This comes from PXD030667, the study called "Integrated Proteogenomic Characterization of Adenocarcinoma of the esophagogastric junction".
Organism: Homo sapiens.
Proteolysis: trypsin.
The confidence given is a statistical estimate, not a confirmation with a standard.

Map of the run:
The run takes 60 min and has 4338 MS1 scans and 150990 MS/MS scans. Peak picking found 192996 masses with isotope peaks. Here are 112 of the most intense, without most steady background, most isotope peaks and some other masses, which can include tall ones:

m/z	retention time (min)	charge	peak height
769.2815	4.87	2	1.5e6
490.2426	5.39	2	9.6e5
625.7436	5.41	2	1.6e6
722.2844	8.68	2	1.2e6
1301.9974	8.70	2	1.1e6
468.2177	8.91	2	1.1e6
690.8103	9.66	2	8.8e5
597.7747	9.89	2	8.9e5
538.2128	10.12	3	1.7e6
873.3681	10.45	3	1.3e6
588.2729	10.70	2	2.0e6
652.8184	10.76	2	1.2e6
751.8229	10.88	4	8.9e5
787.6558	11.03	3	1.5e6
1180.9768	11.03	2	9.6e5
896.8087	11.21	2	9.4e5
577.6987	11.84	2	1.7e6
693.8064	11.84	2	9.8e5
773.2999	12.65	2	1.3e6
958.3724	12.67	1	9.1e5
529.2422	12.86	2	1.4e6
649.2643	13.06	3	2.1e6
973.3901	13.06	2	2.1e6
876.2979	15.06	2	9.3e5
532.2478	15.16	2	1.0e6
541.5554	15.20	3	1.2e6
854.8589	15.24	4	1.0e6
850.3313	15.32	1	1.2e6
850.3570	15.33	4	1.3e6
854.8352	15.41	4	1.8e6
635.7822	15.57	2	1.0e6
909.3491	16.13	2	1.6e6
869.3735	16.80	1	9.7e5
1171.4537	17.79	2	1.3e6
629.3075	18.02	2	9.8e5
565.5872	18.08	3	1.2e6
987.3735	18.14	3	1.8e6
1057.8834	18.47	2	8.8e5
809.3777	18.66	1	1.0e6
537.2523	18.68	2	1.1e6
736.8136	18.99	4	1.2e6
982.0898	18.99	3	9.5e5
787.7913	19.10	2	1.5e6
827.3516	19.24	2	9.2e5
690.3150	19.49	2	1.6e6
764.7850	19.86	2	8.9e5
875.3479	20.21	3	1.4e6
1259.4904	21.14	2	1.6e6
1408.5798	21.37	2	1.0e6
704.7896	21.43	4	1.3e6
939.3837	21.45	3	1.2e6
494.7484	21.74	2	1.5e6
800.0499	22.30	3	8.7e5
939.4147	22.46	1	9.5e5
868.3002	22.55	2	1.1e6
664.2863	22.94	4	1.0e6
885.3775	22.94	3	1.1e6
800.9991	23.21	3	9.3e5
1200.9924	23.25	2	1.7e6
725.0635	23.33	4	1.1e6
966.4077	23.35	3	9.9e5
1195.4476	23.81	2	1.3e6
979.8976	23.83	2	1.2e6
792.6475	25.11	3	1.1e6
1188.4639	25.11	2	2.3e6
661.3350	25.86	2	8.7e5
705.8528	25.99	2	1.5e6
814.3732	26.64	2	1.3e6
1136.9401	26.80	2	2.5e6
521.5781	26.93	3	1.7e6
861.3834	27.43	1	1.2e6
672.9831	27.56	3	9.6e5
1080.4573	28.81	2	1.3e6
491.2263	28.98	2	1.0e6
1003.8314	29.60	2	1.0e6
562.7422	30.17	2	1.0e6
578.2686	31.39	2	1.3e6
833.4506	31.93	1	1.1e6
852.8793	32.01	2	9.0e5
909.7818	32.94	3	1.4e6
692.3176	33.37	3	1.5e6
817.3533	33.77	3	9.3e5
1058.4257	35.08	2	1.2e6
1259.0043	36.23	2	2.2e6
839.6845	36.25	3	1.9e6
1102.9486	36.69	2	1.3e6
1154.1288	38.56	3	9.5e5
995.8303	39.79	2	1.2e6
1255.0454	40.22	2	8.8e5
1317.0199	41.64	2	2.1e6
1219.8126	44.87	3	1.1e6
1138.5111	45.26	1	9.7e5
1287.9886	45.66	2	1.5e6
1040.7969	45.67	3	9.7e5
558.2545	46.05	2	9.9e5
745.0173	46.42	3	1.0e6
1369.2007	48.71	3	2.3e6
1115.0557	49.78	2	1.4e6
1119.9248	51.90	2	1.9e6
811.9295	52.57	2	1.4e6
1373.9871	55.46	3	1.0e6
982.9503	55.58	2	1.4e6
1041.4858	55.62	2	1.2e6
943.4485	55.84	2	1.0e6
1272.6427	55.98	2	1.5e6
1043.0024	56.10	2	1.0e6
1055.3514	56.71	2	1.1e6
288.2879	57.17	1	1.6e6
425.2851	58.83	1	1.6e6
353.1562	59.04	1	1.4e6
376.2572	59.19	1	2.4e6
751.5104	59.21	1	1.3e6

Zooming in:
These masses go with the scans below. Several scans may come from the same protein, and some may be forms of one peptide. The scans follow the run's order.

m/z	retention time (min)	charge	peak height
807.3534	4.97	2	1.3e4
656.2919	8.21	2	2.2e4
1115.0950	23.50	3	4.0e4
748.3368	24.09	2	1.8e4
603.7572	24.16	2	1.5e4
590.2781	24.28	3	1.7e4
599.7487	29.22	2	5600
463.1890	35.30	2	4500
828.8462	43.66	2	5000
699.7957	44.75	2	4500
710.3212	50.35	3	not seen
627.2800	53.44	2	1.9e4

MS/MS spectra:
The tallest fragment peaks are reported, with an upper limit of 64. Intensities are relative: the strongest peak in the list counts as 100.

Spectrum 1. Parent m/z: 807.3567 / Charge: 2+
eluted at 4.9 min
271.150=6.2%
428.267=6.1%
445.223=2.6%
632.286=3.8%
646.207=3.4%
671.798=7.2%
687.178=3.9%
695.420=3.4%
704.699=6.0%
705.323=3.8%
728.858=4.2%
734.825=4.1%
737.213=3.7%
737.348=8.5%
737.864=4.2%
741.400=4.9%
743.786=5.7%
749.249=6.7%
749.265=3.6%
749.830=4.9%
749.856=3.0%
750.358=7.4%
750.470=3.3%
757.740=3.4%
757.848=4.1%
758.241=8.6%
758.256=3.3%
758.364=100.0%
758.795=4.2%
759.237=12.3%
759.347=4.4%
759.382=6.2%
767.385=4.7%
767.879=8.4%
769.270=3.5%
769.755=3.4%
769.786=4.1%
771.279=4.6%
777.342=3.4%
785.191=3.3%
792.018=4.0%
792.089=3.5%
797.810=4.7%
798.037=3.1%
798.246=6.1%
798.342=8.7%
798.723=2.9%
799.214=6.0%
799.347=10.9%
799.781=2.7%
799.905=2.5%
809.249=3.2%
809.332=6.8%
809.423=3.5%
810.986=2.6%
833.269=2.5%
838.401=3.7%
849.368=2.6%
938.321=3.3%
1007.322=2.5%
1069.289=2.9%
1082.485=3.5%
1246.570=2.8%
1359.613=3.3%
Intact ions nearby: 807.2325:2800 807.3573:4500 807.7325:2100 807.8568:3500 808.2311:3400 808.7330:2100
Peptide candidates: {"RNSSSSSS(ph)PSERPR": "55%", "RNSSSSS(ph)SPSERPR": "15%", "RNSSSS(ph)SSPSERPR": "10%", "RNSSS(ph)SSSPSERPR": "10%"}
Protein: Echinoderm microtubule-associated protein-like 3 (EML3, Q32P44)
Peak labels, assuming the first:
* 271.15 = b2
* 428.27 = y3
* 445.22 = b4
* 741.40 = y6
* 758.36 = parent-H3PO4++
* 798.34 = parent-H2O++
* 1359.61 = y13-H3PO4

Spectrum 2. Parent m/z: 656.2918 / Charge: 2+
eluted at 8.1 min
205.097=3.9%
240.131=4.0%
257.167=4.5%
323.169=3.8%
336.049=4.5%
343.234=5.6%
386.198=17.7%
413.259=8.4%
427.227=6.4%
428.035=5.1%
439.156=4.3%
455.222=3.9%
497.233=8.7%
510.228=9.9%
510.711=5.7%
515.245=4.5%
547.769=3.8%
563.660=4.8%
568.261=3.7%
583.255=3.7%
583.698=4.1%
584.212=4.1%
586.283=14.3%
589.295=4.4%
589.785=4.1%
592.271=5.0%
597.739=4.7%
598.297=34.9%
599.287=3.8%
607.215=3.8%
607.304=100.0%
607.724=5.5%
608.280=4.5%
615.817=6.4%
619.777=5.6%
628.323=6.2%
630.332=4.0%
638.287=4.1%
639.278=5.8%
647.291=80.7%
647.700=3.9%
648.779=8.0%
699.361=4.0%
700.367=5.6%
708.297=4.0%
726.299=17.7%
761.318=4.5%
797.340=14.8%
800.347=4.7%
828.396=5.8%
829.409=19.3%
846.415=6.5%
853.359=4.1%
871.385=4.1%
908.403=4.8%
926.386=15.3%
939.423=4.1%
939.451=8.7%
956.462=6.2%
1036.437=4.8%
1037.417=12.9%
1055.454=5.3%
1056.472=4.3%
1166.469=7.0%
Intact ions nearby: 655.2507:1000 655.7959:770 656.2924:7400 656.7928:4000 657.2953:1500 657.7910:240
Peptide candidates: {"EKQEASES(ph)PVK": "98%"}
Protein: Forkhead box protein K2 (FOXK2, Q01167)
Peak labels:
* 240.13 = b2-H2O
* 343.23 = y3
* 386.20 = b3
* 497.23 = b4-H2O
* 510.23 = y4
* 515.25 = b4
* 568.26 = b5-H2O
* 583.26 = y10-NH3++
* 586.28 = b5
* 607.30 = parent-H3PO4++
* 628.32 = y6-H3PO4
* 639.28 = y5
* 647.29 = parent-H2O++
* 699.36 = y7-H3PO4
* 708.30 = y6-H2O
* 726.30 = y6
* 797.34 = y7
* 828.40 = y8-H3PO4
* 871.39 = b8-H3PO4
* 926.39 = y8
* 956.46 = y9-H3PO4
* 1036.44 = y9-H2O
* 1037.42 = y9-NH3

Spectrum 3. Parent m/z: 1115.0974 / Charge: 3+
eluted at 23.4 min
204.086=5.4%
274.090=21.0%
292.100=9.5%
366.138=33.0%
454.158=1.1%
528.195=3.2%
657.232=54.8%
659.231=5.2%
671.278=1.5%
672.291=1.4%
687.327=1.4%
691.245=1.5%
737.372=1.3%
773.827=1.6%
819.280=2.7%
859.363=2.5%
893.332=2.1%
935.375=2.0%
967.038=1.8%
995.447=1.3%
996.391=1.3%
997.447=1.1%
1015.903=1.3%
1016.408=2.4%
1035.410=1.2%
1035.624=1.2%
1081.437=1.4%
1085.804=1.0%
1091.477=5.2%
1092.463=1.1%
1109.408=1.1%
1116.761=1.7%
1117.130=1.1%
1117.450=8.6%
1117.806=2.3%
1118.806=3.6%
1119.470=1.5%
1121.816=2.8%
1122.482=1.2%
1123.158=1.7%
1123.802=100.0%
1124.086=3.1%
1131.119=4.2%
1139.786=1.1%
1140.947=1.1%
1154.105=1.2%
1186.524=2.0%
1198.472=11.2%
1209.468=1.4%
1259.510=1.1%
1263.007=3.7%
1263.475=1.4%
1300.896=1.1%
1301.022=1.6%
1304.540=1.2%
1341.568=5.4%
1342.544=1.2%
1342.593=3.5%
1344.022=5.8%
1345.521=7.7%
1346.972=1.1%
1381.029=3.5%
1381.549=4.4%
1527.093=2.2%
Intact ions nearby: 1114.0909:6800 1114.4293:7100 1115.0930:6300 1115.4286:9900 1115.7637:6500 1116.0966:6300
Peptide candidates: unidentified

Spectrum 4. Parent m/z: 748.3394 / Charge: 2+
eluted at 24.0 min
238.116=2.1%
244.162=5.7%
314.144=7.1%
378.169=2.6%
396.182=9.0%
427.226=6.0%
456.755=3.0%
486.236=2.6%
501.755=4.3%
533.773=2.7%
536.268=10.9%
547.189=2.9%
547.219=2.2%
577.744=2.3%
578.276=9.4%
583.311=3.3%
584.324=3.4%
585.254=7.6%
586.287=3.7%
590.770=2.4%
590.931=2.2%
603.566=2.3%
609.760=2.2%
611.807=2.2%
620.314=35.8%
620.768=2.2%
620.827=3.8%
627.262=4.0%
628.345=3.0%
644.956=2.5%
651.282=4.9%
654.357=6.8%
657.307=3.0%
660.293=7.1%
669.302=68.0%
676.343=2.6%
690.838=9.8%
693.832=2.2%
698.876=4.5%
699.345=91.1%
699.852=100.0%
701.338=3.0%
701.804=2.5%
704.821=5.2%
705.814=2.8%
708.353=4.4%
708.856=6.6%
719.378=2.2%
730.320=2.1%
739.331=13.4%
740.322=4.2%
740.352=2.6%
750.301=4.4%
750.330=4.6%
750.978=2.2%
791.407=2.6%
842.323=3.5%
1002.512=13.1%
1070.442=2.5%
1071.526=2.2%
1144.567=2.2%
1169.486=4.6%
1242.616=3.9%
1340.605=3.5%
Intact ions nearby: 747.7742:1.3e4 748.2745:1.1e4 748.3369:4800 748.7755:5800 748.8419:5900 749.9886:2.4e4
Peptide candidates: {"SAPAS(ph)PNHAGVLSAH": "99%"}
Protein: Forkhead box protein K2 (FOXK2, Q01167)
Peak labels:
* 238.12 = b3-H2O
* 314.14 = y3
* 396.18 = b5-H3PO4
* 427.23 = y4
* 486.24 = b11-H3PO4++
* 501.76 = y10++
* 536.27 = y11-H3PO4++
* 547.19 = int. PAS(ph)PN
* 583.31 = y6
* 585.25 = y11++
* 586.29 = b13-H3PO4++
* 620.31 = y13-H3PO4++
* 620.77 = y12++
* 654.36 = y7
* 660.29 = y13-H2O++
* 669.30 = y13++
* 699.35 = parent-H3PO4++
* 699.85 = parent-H3PO4++ iso1
* 704.82 = y14++
* 739.33 = parent-H2O++
* 791.41 = y8
* 842.32 = b8
* 1002.51 = y10
* 1071.53 = y11-H3PO4
* 1169.49 = y11
* 1242.62 = b14-H3PO4
* 1340.61 = b14

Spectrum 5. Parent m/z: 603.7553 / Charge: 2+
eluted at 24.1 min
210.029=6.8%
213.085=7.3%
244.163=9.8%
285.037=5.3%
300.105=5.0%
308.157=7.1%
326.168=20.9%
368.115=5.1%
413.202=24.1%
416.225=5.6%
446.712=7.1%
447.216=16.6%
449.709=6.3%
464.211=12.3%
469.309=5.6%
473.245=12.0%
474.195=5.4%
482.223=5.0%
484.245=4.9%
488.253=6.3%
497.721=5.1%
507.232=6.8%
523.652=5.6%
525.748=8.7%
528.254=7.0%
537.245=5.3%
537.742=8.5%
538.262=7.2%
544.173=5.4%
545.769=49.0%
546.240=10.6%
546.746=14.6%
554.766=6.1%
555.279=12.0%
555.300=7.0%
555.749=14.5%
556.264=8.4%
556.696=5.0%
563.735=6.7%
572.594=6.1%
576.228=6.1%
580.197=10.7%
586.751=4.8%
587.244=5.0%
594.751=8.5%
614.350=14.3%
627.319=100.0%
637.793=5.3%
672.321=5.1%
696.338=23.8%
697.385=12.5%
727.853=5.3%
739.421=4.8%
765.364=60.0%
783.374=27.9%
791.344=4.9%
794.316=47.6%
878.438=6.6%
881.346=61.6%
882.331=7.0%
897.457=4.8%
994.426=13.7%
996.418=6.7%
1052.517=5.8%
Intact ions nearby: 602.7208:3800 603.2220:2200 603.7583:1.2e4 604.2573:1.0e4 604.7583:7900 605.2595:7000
Peptide candidates: {"DPLSS(ph)PGGPGSR": "99%"}
Protein: Echinoderm microtubule-associated protein-like 3 (EML3, Q32P44)
Peak labels:
* 213.09 = b2
* 308.16 = b3-H2O
* 326.17 = b3
* 413.20 = b4
* 416.23 = y4
* 473.25 = y5
* 482.22 = b5-H3PO4
* 497.72 = y10++
* 537.25 = y11-H2O++
* 546.24 = y11++
* 554.77 = parent-H3PO4++
* 580.20 = b5
* 594.75 = parent-H2O++
* 627.32 = y7
* 696.34 = y8-H3PO4
* 783.37 = y9-H3PO4
* 794.32 = y8
* 881.35 = y9
* 994.43 = y10

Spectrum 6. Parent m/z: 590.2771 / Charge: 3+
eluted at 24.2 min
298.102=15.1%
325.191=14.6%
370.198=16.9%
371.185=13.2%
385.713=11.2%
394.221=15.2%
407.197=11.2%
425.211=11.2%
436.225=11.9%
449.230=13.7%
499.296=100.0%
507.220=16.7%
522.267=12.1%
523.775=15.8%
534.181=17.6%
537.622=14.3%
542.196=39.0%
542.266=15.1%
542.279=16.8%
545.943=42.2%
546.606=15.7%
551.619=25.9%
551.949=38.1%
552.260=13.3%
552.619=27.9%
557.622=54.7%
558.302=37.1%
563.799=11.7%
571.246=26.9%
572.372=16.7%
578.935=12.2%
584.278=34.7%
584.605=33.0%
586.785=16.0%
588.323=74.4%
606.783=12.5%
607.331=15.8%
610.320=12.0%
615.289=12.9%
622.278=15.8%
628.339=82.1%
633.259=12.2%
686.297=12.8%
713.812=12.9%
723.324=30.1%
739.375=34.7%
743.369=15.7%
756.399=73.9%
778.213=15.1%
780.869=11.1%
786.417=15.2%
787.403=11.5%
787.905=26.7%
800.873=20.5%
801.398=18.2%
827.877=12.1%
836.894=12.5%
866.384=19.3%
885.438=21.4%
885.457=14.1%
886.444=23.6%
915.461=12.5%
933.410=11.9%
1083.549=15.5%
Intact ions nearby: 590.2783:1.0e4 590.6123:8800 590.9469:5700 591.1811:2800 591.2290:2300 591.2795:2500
Peptide candidates: {"PARPPS(ph)PTEQEGAVPR": "99%"}
Protein: Zinc finger protein 513 (ZNF513, Q8N8E2)
Peak labels:
* 499.30 = y5
* 507.22 = b9++
* 522.27 = b10-H3PO4++
* 542.28 = y10++
* 557.62 = parent-H3PO4+++
* 571.25 = b10++
* 584.28 = parent-H2O+++
* 584.61 = parent-NH3+++
* 586.79 = b11-H3PO4++
* 588.32 = b6-H3PO4
* 610.32 = y6-H2O
* 615.29 = b12-H3PO4++
* 628.34 = y6
* 686.30 = b6
* 713.81 = y13-H2O++
* 739.38 = y7-NH3
* 756.40 = y7
* 786.42 = b8-H3PO4
* 787.40 = y15-H3PO4++
* 800.87 = y14++
* 827.88 = y15-NH3++
* 866.38 = b8-H2O
* 885.44 = y8
* 886.44 = y8 iso1
* 915.46 = b9-H3PO4
* 1083.55 = y10

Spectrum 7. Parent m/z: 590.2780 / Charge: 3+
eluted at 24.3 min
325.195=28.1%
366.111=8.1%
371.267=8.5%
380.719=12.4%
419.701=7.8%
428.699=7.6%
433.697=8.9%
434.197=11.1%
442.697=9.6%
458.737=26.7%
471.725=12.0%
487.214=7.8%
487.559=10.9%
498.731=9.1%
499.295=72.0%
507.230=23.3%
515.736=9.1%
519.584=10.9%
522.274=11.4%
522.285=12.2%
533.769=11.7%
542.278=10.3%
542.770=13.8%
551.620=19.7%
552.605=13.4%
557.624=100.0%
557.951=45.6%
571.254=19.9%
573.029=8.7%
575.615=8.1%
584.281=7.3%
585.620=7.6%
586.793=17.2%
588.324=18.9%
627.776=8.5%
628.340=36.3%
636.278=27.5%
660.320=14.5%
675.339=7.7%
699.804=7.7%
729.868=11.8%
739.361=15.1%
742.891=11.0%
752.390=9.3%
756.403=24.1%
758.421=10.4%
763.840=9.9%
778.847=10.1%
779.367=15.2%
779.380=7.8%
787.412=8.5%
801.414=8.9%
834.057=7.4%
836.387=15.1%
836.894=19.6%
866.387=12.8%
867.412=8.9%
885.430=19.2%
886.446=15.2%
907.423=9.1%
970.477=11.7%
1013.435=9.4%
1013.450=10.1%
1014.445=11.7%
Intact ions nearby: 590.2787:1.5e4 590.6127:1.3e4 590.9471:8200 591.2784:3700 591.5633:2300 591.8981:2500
Same precursor as scan 6 and at about the same time. Recurring here: scan 6's b9++, b10++, y5, y6, y7, y8 and y10++.
Peptide candidates: {"PARPPS(ph)PTEQEGAVPR": "98%"}
Protein: Zinc finger protein 513 (ZNF513, Q8N8E2)
Peak labels:
* 325.20 = b3
* 433.70 = b8-H2O++
* 434.20 = b8-NH3++
* 442.70 = b8++
* 499.30 = y5
* 507.23 = b9++
* 522.27 = b10-H3PO4++
* 533.77 = y10-NH3++
* 542.28 = y10++
* 557.62 = parent-H3PO4+++
* 571.25 = b10++
* 584.28 = parent-H2O+++
* 586.79 = b11-H3PO4++
* 588.32 = b6-H3PO4
* 628.34 = y6
* 699.80 = b13++
* 739.36 = y7-NH3
* 756.40 = y7
* 787.41 = y15-H3PO4++
* 836.39 = y15++
* 836.89 = y15++ iso1
* 866.39 = b8-H2O
* 885.43 = y8
* 1013.45 = b9
* 1014.45 = b9 iso1

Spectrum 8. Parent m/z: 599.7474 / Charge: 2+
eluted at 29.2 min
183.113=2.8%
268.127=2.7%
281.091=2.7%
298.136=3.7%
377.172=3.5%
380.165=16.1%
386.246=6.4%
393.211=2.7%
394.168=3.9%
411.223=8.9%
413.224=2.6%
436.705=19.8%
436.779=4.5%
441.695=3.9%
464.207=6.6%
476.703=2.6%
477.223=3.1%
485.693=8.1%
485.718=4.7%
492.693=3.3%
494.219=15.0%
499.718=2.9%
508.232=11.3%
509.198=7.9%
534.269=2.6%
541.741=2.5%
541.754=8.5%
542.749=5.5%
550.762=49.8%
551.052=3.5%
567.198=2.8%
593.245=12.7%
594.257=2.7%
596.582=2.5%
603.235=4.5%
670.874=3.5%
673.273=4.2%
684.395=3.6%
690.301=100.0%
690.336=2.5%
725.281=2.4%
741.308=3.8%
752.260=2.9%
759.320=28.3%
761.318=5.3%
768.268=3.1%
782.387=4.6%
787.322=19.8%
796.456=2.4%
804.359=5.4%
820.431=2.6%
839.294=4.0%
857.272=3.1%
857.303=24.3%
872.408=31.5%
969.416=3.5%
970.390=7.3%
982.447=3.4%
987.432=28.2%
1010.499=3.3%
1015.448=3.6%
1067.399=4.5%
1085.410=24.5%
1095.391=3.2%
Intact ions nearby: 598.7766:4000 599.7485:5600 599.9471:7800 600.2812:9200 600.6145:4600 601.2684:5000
Peptide candidates: {"IDLS(ph)PESSDR": "99%"}
Protein: Zinc finger and BTB domain-containing protein 5 (ZBTB5, O15062)
Peak labels:
* 281.09 = int. LS(ph)
* 377.17 = y3
* 380.17 = y7-H3PO4++
* 411.22 = b4-H3PO4
* 436.71 = y8-H3PO4++
* 464.21 = y4
* 485.69 = y8++
* 494.22 = y9-H3PO4++
* 509.20 = b4
* 550.76 = parent-H3PO4++
* 593.25 = y5
* 673.27 = y6-NH3
* 690.30 = y6
* 759.32 = y7-H3PO4
* 839.29 = y7-H2O
* 857.30 = y7
* 872.41 = y8-H3PO4
* 970.39 = y8
* 987.43 = y9-H3PO4
* 1067.40 = y9-H2O
* 1085.41 = y9

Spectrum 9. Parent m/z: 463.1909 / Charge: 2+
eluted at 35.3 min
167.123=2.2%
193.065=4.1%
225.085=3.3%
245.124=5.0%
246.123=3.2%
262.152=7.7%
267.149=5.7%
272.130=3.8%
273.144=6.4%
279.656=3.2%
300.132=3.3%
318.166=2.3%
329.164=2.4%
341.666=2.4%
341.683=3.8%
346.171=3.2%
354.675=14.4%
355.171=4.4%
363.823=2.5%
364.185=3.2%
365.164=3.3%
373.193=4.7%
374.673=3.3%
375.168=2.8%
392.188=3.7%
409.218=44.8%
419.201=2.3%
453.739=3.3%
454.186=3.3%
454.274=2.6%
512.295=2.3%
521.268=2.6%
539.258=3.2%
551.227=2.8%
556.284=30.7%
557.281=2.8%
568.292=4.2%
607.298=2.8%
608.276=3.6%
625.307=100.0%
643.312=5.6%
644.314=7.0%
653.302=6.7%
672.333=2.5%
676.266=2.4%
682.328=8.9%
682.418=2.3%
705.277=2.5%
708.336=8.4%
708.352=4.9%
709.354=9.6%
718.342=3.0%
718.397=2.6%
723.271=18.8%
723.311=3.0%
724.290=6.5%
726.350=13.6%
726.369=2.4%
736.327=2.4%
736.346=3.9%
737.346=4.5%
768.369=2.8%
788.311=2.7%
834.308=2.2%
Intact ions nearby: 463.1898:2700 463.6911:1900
Peptide candidates: {"TTS(ph)FFSR": "80%", "TT(ph)SFFSR": "15%"}
Protein: FERM domain-containing protein 8 (FRMD8, Q9BZ67)
Peak labels, assuming the first:
* 245.12 = y2-NH3
* 262.15 = y2
* 392.19 = y3-NH3
* 409.22 = y3
* 419.20 = b4-H3PO4
* 454.19 = parent-H2O++
* 539.26 = y4-NH3
* 556.28 = y4
* 625.31 = y5-H3PO4
* 653.30 = b6-H3PO4
* 705.28 = y5-H2O
* 726.35 = y6-H3PO4

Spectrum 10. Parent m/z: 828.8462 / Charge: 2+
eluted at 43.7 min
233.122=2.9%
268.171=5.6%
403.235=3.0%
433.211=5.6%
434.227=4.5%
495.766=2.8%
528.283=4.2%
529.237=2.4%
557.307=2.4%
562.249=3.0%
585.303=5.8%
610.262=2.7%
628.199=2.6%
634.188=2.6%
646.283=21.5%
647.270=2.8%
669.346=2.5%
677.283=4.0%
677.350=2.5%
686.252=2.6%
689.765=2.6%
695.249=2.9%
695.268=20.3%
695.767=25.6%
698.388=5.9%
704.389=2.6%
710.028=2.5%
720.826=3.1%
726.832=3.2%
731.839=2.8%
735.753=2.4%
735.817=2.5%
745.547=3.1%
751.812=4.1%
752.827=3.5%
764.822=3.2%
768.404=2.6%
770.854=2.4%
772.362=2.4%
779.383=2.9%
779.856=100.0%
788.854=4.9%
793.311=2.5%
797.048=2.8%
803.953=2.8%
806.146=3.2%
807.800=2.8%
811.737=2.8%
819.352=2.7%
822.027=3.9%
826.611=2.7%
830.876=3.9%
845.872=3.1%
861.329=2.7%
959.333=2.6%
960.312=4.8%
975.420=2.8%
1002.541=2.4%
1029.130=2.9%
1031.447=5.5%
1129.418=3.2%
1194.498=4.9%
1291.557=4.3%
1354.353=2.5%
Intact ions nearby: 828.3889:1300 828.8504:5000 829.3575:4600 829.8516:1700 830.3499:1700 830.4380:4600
Peptide candidates: {"PGLPYGLS(ph)DDESGGGR": "99%"}
Protein: Zinc finger protein 513 (ZNF513, Q8N8E2)
Peak labels:
* 433.21 = y5
* 528.28 = b5
* 557.31 = a6
* 585.30 = b6
* 646.28 = y13-H3PO4++
* 677.28 = y7
* 695.27 = y13++
* 695.77 = y13++ iso1
* 698.39 = b7
* 751.81 = y14++
* 779.86 = parent-H3PO4++
* 861.33 = y9-H3PO4
* 1031.45 = y11-H3PO4
* 1129.42 = y11
* 1194.50 = y12-H3PO4
* 1291.56 = y13-H3PO4

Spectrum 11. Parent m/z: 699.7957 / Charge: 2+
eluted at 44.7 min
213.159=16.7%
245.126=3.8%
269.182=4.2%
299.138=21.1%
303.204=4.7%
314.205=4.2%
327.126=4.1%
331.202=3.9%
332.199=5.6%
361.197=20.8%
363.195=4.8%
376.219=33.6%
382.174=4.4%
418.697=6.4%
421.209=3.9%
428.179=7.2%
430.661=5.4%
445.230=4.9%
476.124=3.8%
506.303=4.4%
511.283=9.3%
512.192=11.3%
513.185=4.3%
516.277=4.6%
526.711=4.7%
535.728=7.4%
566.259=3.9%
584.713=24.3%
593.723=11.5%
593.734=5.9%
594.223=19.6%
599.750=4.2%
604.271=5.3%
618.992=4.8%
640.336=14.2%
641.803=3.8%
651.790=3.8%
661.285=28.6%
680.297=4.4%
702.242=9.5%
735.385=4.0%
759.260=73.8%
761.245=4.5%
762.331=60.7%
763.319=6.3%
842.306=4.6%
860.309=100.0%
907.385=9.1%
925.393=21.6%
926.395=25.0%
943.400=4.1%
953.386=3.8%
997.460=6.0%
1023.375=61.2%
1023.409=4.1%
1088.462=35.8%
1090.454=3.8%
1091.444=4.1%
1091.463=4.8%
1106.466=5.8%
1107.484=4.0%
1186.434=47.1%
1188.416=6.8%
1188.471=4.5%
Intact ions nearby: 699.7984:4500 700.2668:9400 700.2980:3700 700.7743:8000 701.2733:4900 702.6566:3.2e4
Peptide candidates: {"LVYYTGC(cam)T(ph)WR": "99%"}
Protein: FERM domain-containing protein 1 (FRMD1, Q8N878)
Peak labels:
* 213.16 = b2
* 361.20 = y2
* 376.22 = b3
* 428.18 = int. YYT
* 430.66 = y6++
* 512.19 = y7++
* 584.71 = y8-H2O++
* 593.72 = y8++
* 604.27 = y4-H3PO4
* 640.34 = b5
* 661.29 = y5-H3PO4
* 702.24 = y4
* 759.26 = y5
* 762.33 = y6-H3PO4
* 842.31 = y6-H2O
* 860.31 = y6
* 925.39 = y7-H3PO4
* 926.40 = y7-H3PO4 iso1
* 1023.38 = y7
* 1088.46 = y8-H3PO4
* 1186.43 = y8

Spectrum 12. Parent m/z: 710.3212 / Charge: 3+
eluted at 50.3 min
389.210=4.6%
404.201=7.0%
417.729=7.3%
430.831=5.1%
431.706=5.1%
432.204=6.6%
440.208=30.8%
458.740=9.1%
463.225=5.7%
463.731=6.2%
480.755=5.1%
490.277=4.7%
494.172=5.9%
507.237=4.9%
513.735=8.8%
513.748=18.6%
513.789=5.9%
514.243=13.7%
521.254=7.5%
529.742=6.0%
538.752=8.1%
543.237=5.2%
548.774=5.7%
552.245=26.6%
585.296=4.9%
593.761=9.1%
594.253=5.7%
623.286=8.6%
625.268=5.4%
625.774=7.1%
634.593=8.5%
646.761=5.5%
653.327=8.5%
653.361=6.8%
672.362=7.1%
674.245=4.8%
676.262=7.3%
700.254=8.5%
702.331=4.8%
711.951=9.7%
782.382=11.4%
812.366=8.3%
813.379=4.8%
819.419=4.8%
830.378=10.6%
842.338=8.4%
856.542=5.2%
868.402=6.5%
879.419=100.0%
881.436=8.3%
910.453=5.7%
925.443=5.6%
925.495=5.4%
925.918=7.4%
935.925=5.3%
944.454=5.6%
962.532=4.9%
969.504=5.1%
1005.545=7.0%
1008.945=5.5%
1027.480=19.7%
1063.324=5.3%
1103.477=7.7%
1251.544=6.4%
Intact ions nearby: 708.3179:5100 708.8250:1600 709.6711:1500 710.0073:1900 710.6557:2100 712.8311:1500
Peptide candidates: {"ITHS(ph)PLTIC(cam)FPEYTGANK": "80%", "IT(ph)HSPLTIC(cam)FPEYTGANK": "5%"}
Protein: Guanine nucleotide-binding protein G(i) subunit alpha-2 (GNAI2, P04899)
Peak labels, assuming the first:
* 389.21 = y4
* 431.71 = y8-NH3++
* 440.21 = y8++
* 463.23 = b8-H2O++
* 463.73 = b8-H2O++ iso1
* 513.75 = y9++
* 543.24 = b9-H2O++
* 552.25 = b9++
* 593.76 = y10++
* 625.77 = b10++
* 653.33 = y6
* 782.38 = y7
* 812.37 = b7-H2O
* 830.38 = b7
* 879.42 = y8
* 925.44 = b8-H2O
* 925.92 = b16-H2O++
* 1103.48 = b9

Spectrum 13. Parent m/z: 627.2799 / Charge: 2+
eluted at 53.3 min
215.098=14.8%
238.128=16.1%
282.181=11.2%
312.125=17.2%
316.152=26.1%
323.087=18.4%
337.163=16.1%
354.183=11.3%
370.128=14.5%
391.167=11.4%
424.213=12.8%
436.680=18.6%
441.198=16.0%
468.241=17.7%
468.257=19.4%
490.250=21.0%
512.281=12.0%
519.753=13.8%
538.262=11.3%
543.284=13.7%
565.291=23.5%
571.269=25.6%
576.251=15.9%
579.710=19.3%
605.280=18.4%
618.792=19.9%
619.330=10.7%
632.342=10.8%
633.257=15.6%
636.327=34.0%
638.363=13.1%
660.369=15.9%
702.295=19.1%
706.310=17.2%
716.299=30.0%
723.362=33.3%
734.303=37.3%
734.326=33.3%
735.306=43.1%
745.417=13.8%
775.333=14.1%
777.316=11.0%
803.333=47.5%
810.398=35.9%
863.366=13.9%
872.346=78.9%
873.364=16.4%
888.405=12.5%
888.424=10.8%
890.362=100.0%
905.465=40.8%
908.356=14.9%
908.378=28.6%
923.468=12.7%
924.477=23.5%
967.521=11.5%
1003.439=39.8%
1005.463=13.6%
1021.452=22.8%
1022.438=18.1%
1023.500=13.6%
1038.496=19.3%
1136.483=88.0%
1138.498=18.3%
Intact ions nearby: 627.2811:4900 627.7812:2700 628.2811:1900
Peptide candidates: {"TPSLS(ph)PASSLDV": "80%", "T(ph)PSLSPASSLDV": "15%"}
Protein: Echinoderm microtubule-associated protein-like 3 (EML3, Q32P44)
Peak labels, assuming the first:
* 215.10 = y2-H2O
* 316.15 = int. SLD
* 468.24 = b5-H3PO4
* 565.29 = b6-H3PO4
* 571.27 = int. PASSLD
* 636.33 = b7-H3PO4
* 716.30 = b7-H2O
* 723.36 = b8-H3PO4
* 734.30 = b7
* 803.33 = b8-H2O
* 810.40 = b9-H3PO4
* 890.36 = b9-H2O
* 908.38 = b9
* 923.47 = b10-H3PO4
* 1003.44 = b10-H2O
* 1021.45 = b10
* 1038.50 = b11-H3PO4
* 1136.48 = b11

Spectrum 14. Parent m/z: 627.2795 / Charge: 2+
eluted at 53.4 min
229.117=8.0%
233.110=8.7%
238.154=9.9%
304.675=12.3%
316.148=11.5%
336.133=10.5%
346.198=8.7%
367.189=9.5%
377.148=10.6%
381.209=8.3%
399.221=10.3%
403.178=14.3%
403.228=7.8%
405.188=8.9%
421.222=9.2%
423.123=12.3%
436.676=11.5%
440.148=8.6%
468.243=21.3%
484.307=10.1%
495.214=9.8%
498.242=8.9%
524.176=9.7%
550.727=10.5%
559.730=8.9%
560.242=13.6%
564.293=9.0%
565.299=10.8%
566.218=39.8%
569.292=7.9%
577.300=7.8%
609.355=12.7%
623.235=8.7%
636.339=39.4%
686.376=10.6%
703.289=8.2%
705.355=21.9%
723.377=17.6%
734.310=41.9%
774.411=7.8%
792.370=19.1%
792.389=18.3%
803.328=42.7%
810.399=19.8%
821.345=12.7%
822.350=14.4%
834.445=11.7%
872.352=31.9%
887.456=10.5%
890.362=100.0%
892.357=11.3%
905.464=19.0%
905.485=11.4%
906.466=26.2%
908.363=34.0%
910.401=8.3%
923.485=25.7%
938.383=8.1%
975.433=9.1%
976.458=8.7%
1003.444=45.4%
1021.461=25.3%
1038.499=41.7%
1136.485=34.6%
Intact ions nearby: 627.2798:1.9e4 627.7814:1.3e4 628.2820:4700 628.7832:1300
Peptide candidates: {"TPSLS(ph)PASSLDV": "60%", "T(ph)PSLSPASSLDV": "30%", "PTSLS(ph)PASSLDV": "10%"}
Protein: Echinoderm microtubule-associated protein-like 3 (EML3, Q32P44)
Peak labels, assuming the first:
* 229.12 = int. LD
* 233.11 = y2
* 316.15 = int. SLD
* 346.20 = y3
* 381.21 = b4-H2O
* 399.22 = b4
* 403.18 = int. SSLD
* 423.12 = int. S(ph)PAS
* 468.24 = b5-H3PO4
* 565.30 = b6-H3PO4
* 566.22 = b5
* 636.34 = b7-H3PO4
* 723.38 = b8-H3PO4
* 734.31 = b7
* 803.33 = b8-H2O
* 810.40 = b9-H3PO4
* 821.35 = b8
* 890.36 = b9-H2O
* 908.36 = b9
* 923.49 = b10-H3PO4
* 1003.44 = b10-H2O
* 1021.46 = b10
* 1038.50 = b11-H3PO4
* 1136.49 = b11

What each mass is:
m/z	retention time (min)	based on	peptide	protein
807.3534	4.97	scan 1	RNSSSSSS(ph)PSERPR (site uncertain)	EML3
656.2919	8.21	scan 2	EKQEASES(ph)PVK	FOXK2
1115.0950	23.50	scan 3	unknown	-
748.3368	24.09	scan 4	SAPAS(ph)PNHAGVLSAH	FOXK2
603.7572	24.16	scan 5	DPLSS(ph)PGGPGSR	EML3
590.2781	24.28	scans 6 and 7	PARPPS(ph)PTEQEGAVPR	ZNF513
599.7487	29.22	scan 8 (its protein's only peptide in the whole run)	IDLS(ph)PESSDR	ZBTB5 (rests on one peptide)
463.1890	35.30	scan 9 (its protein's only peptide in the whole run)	TTS(ph)FFSR (site uncertain)	FRMD8 (rests on one peptide)
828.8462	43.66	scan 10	PGLPYGLS(ph)DDESGGGR	ZNF513
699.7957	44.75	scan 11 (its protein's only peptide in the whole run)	LVYYTGC(cam)T(ph)WR	FRMD1 (rests on one peptide)
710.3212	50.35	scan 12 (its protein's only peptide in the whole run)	ITHS(ph)PLTIC(cam)FPEYTGANK (site uncertain)	GNAI2 (rests on one peptide)
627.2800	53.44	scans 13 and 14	TPSLS(ph)PASSLDV (site uncertain)	EML3

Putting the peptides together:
- Scans 1, 5, 13 and 14: 3 peptides of Echinoderm microtubule-associated protein-like 3 (EML3, Q32P44). These scans cover residues 154-167, 194-205 and 885-896 of its 896 residues.
- Scans 2 and 4: 2 peptides of Forkhead box protein K2 (FOXK2, Q01167). These scans cover residues 163-173 and 369-383 of its 660 residues.
- Scans 6, 7 and 10: 2 peptides of Zinc finger protein 513 (ZNF513, Q8N8E2). These scans cover residues 78-93 and 248-263 of its 541 residues.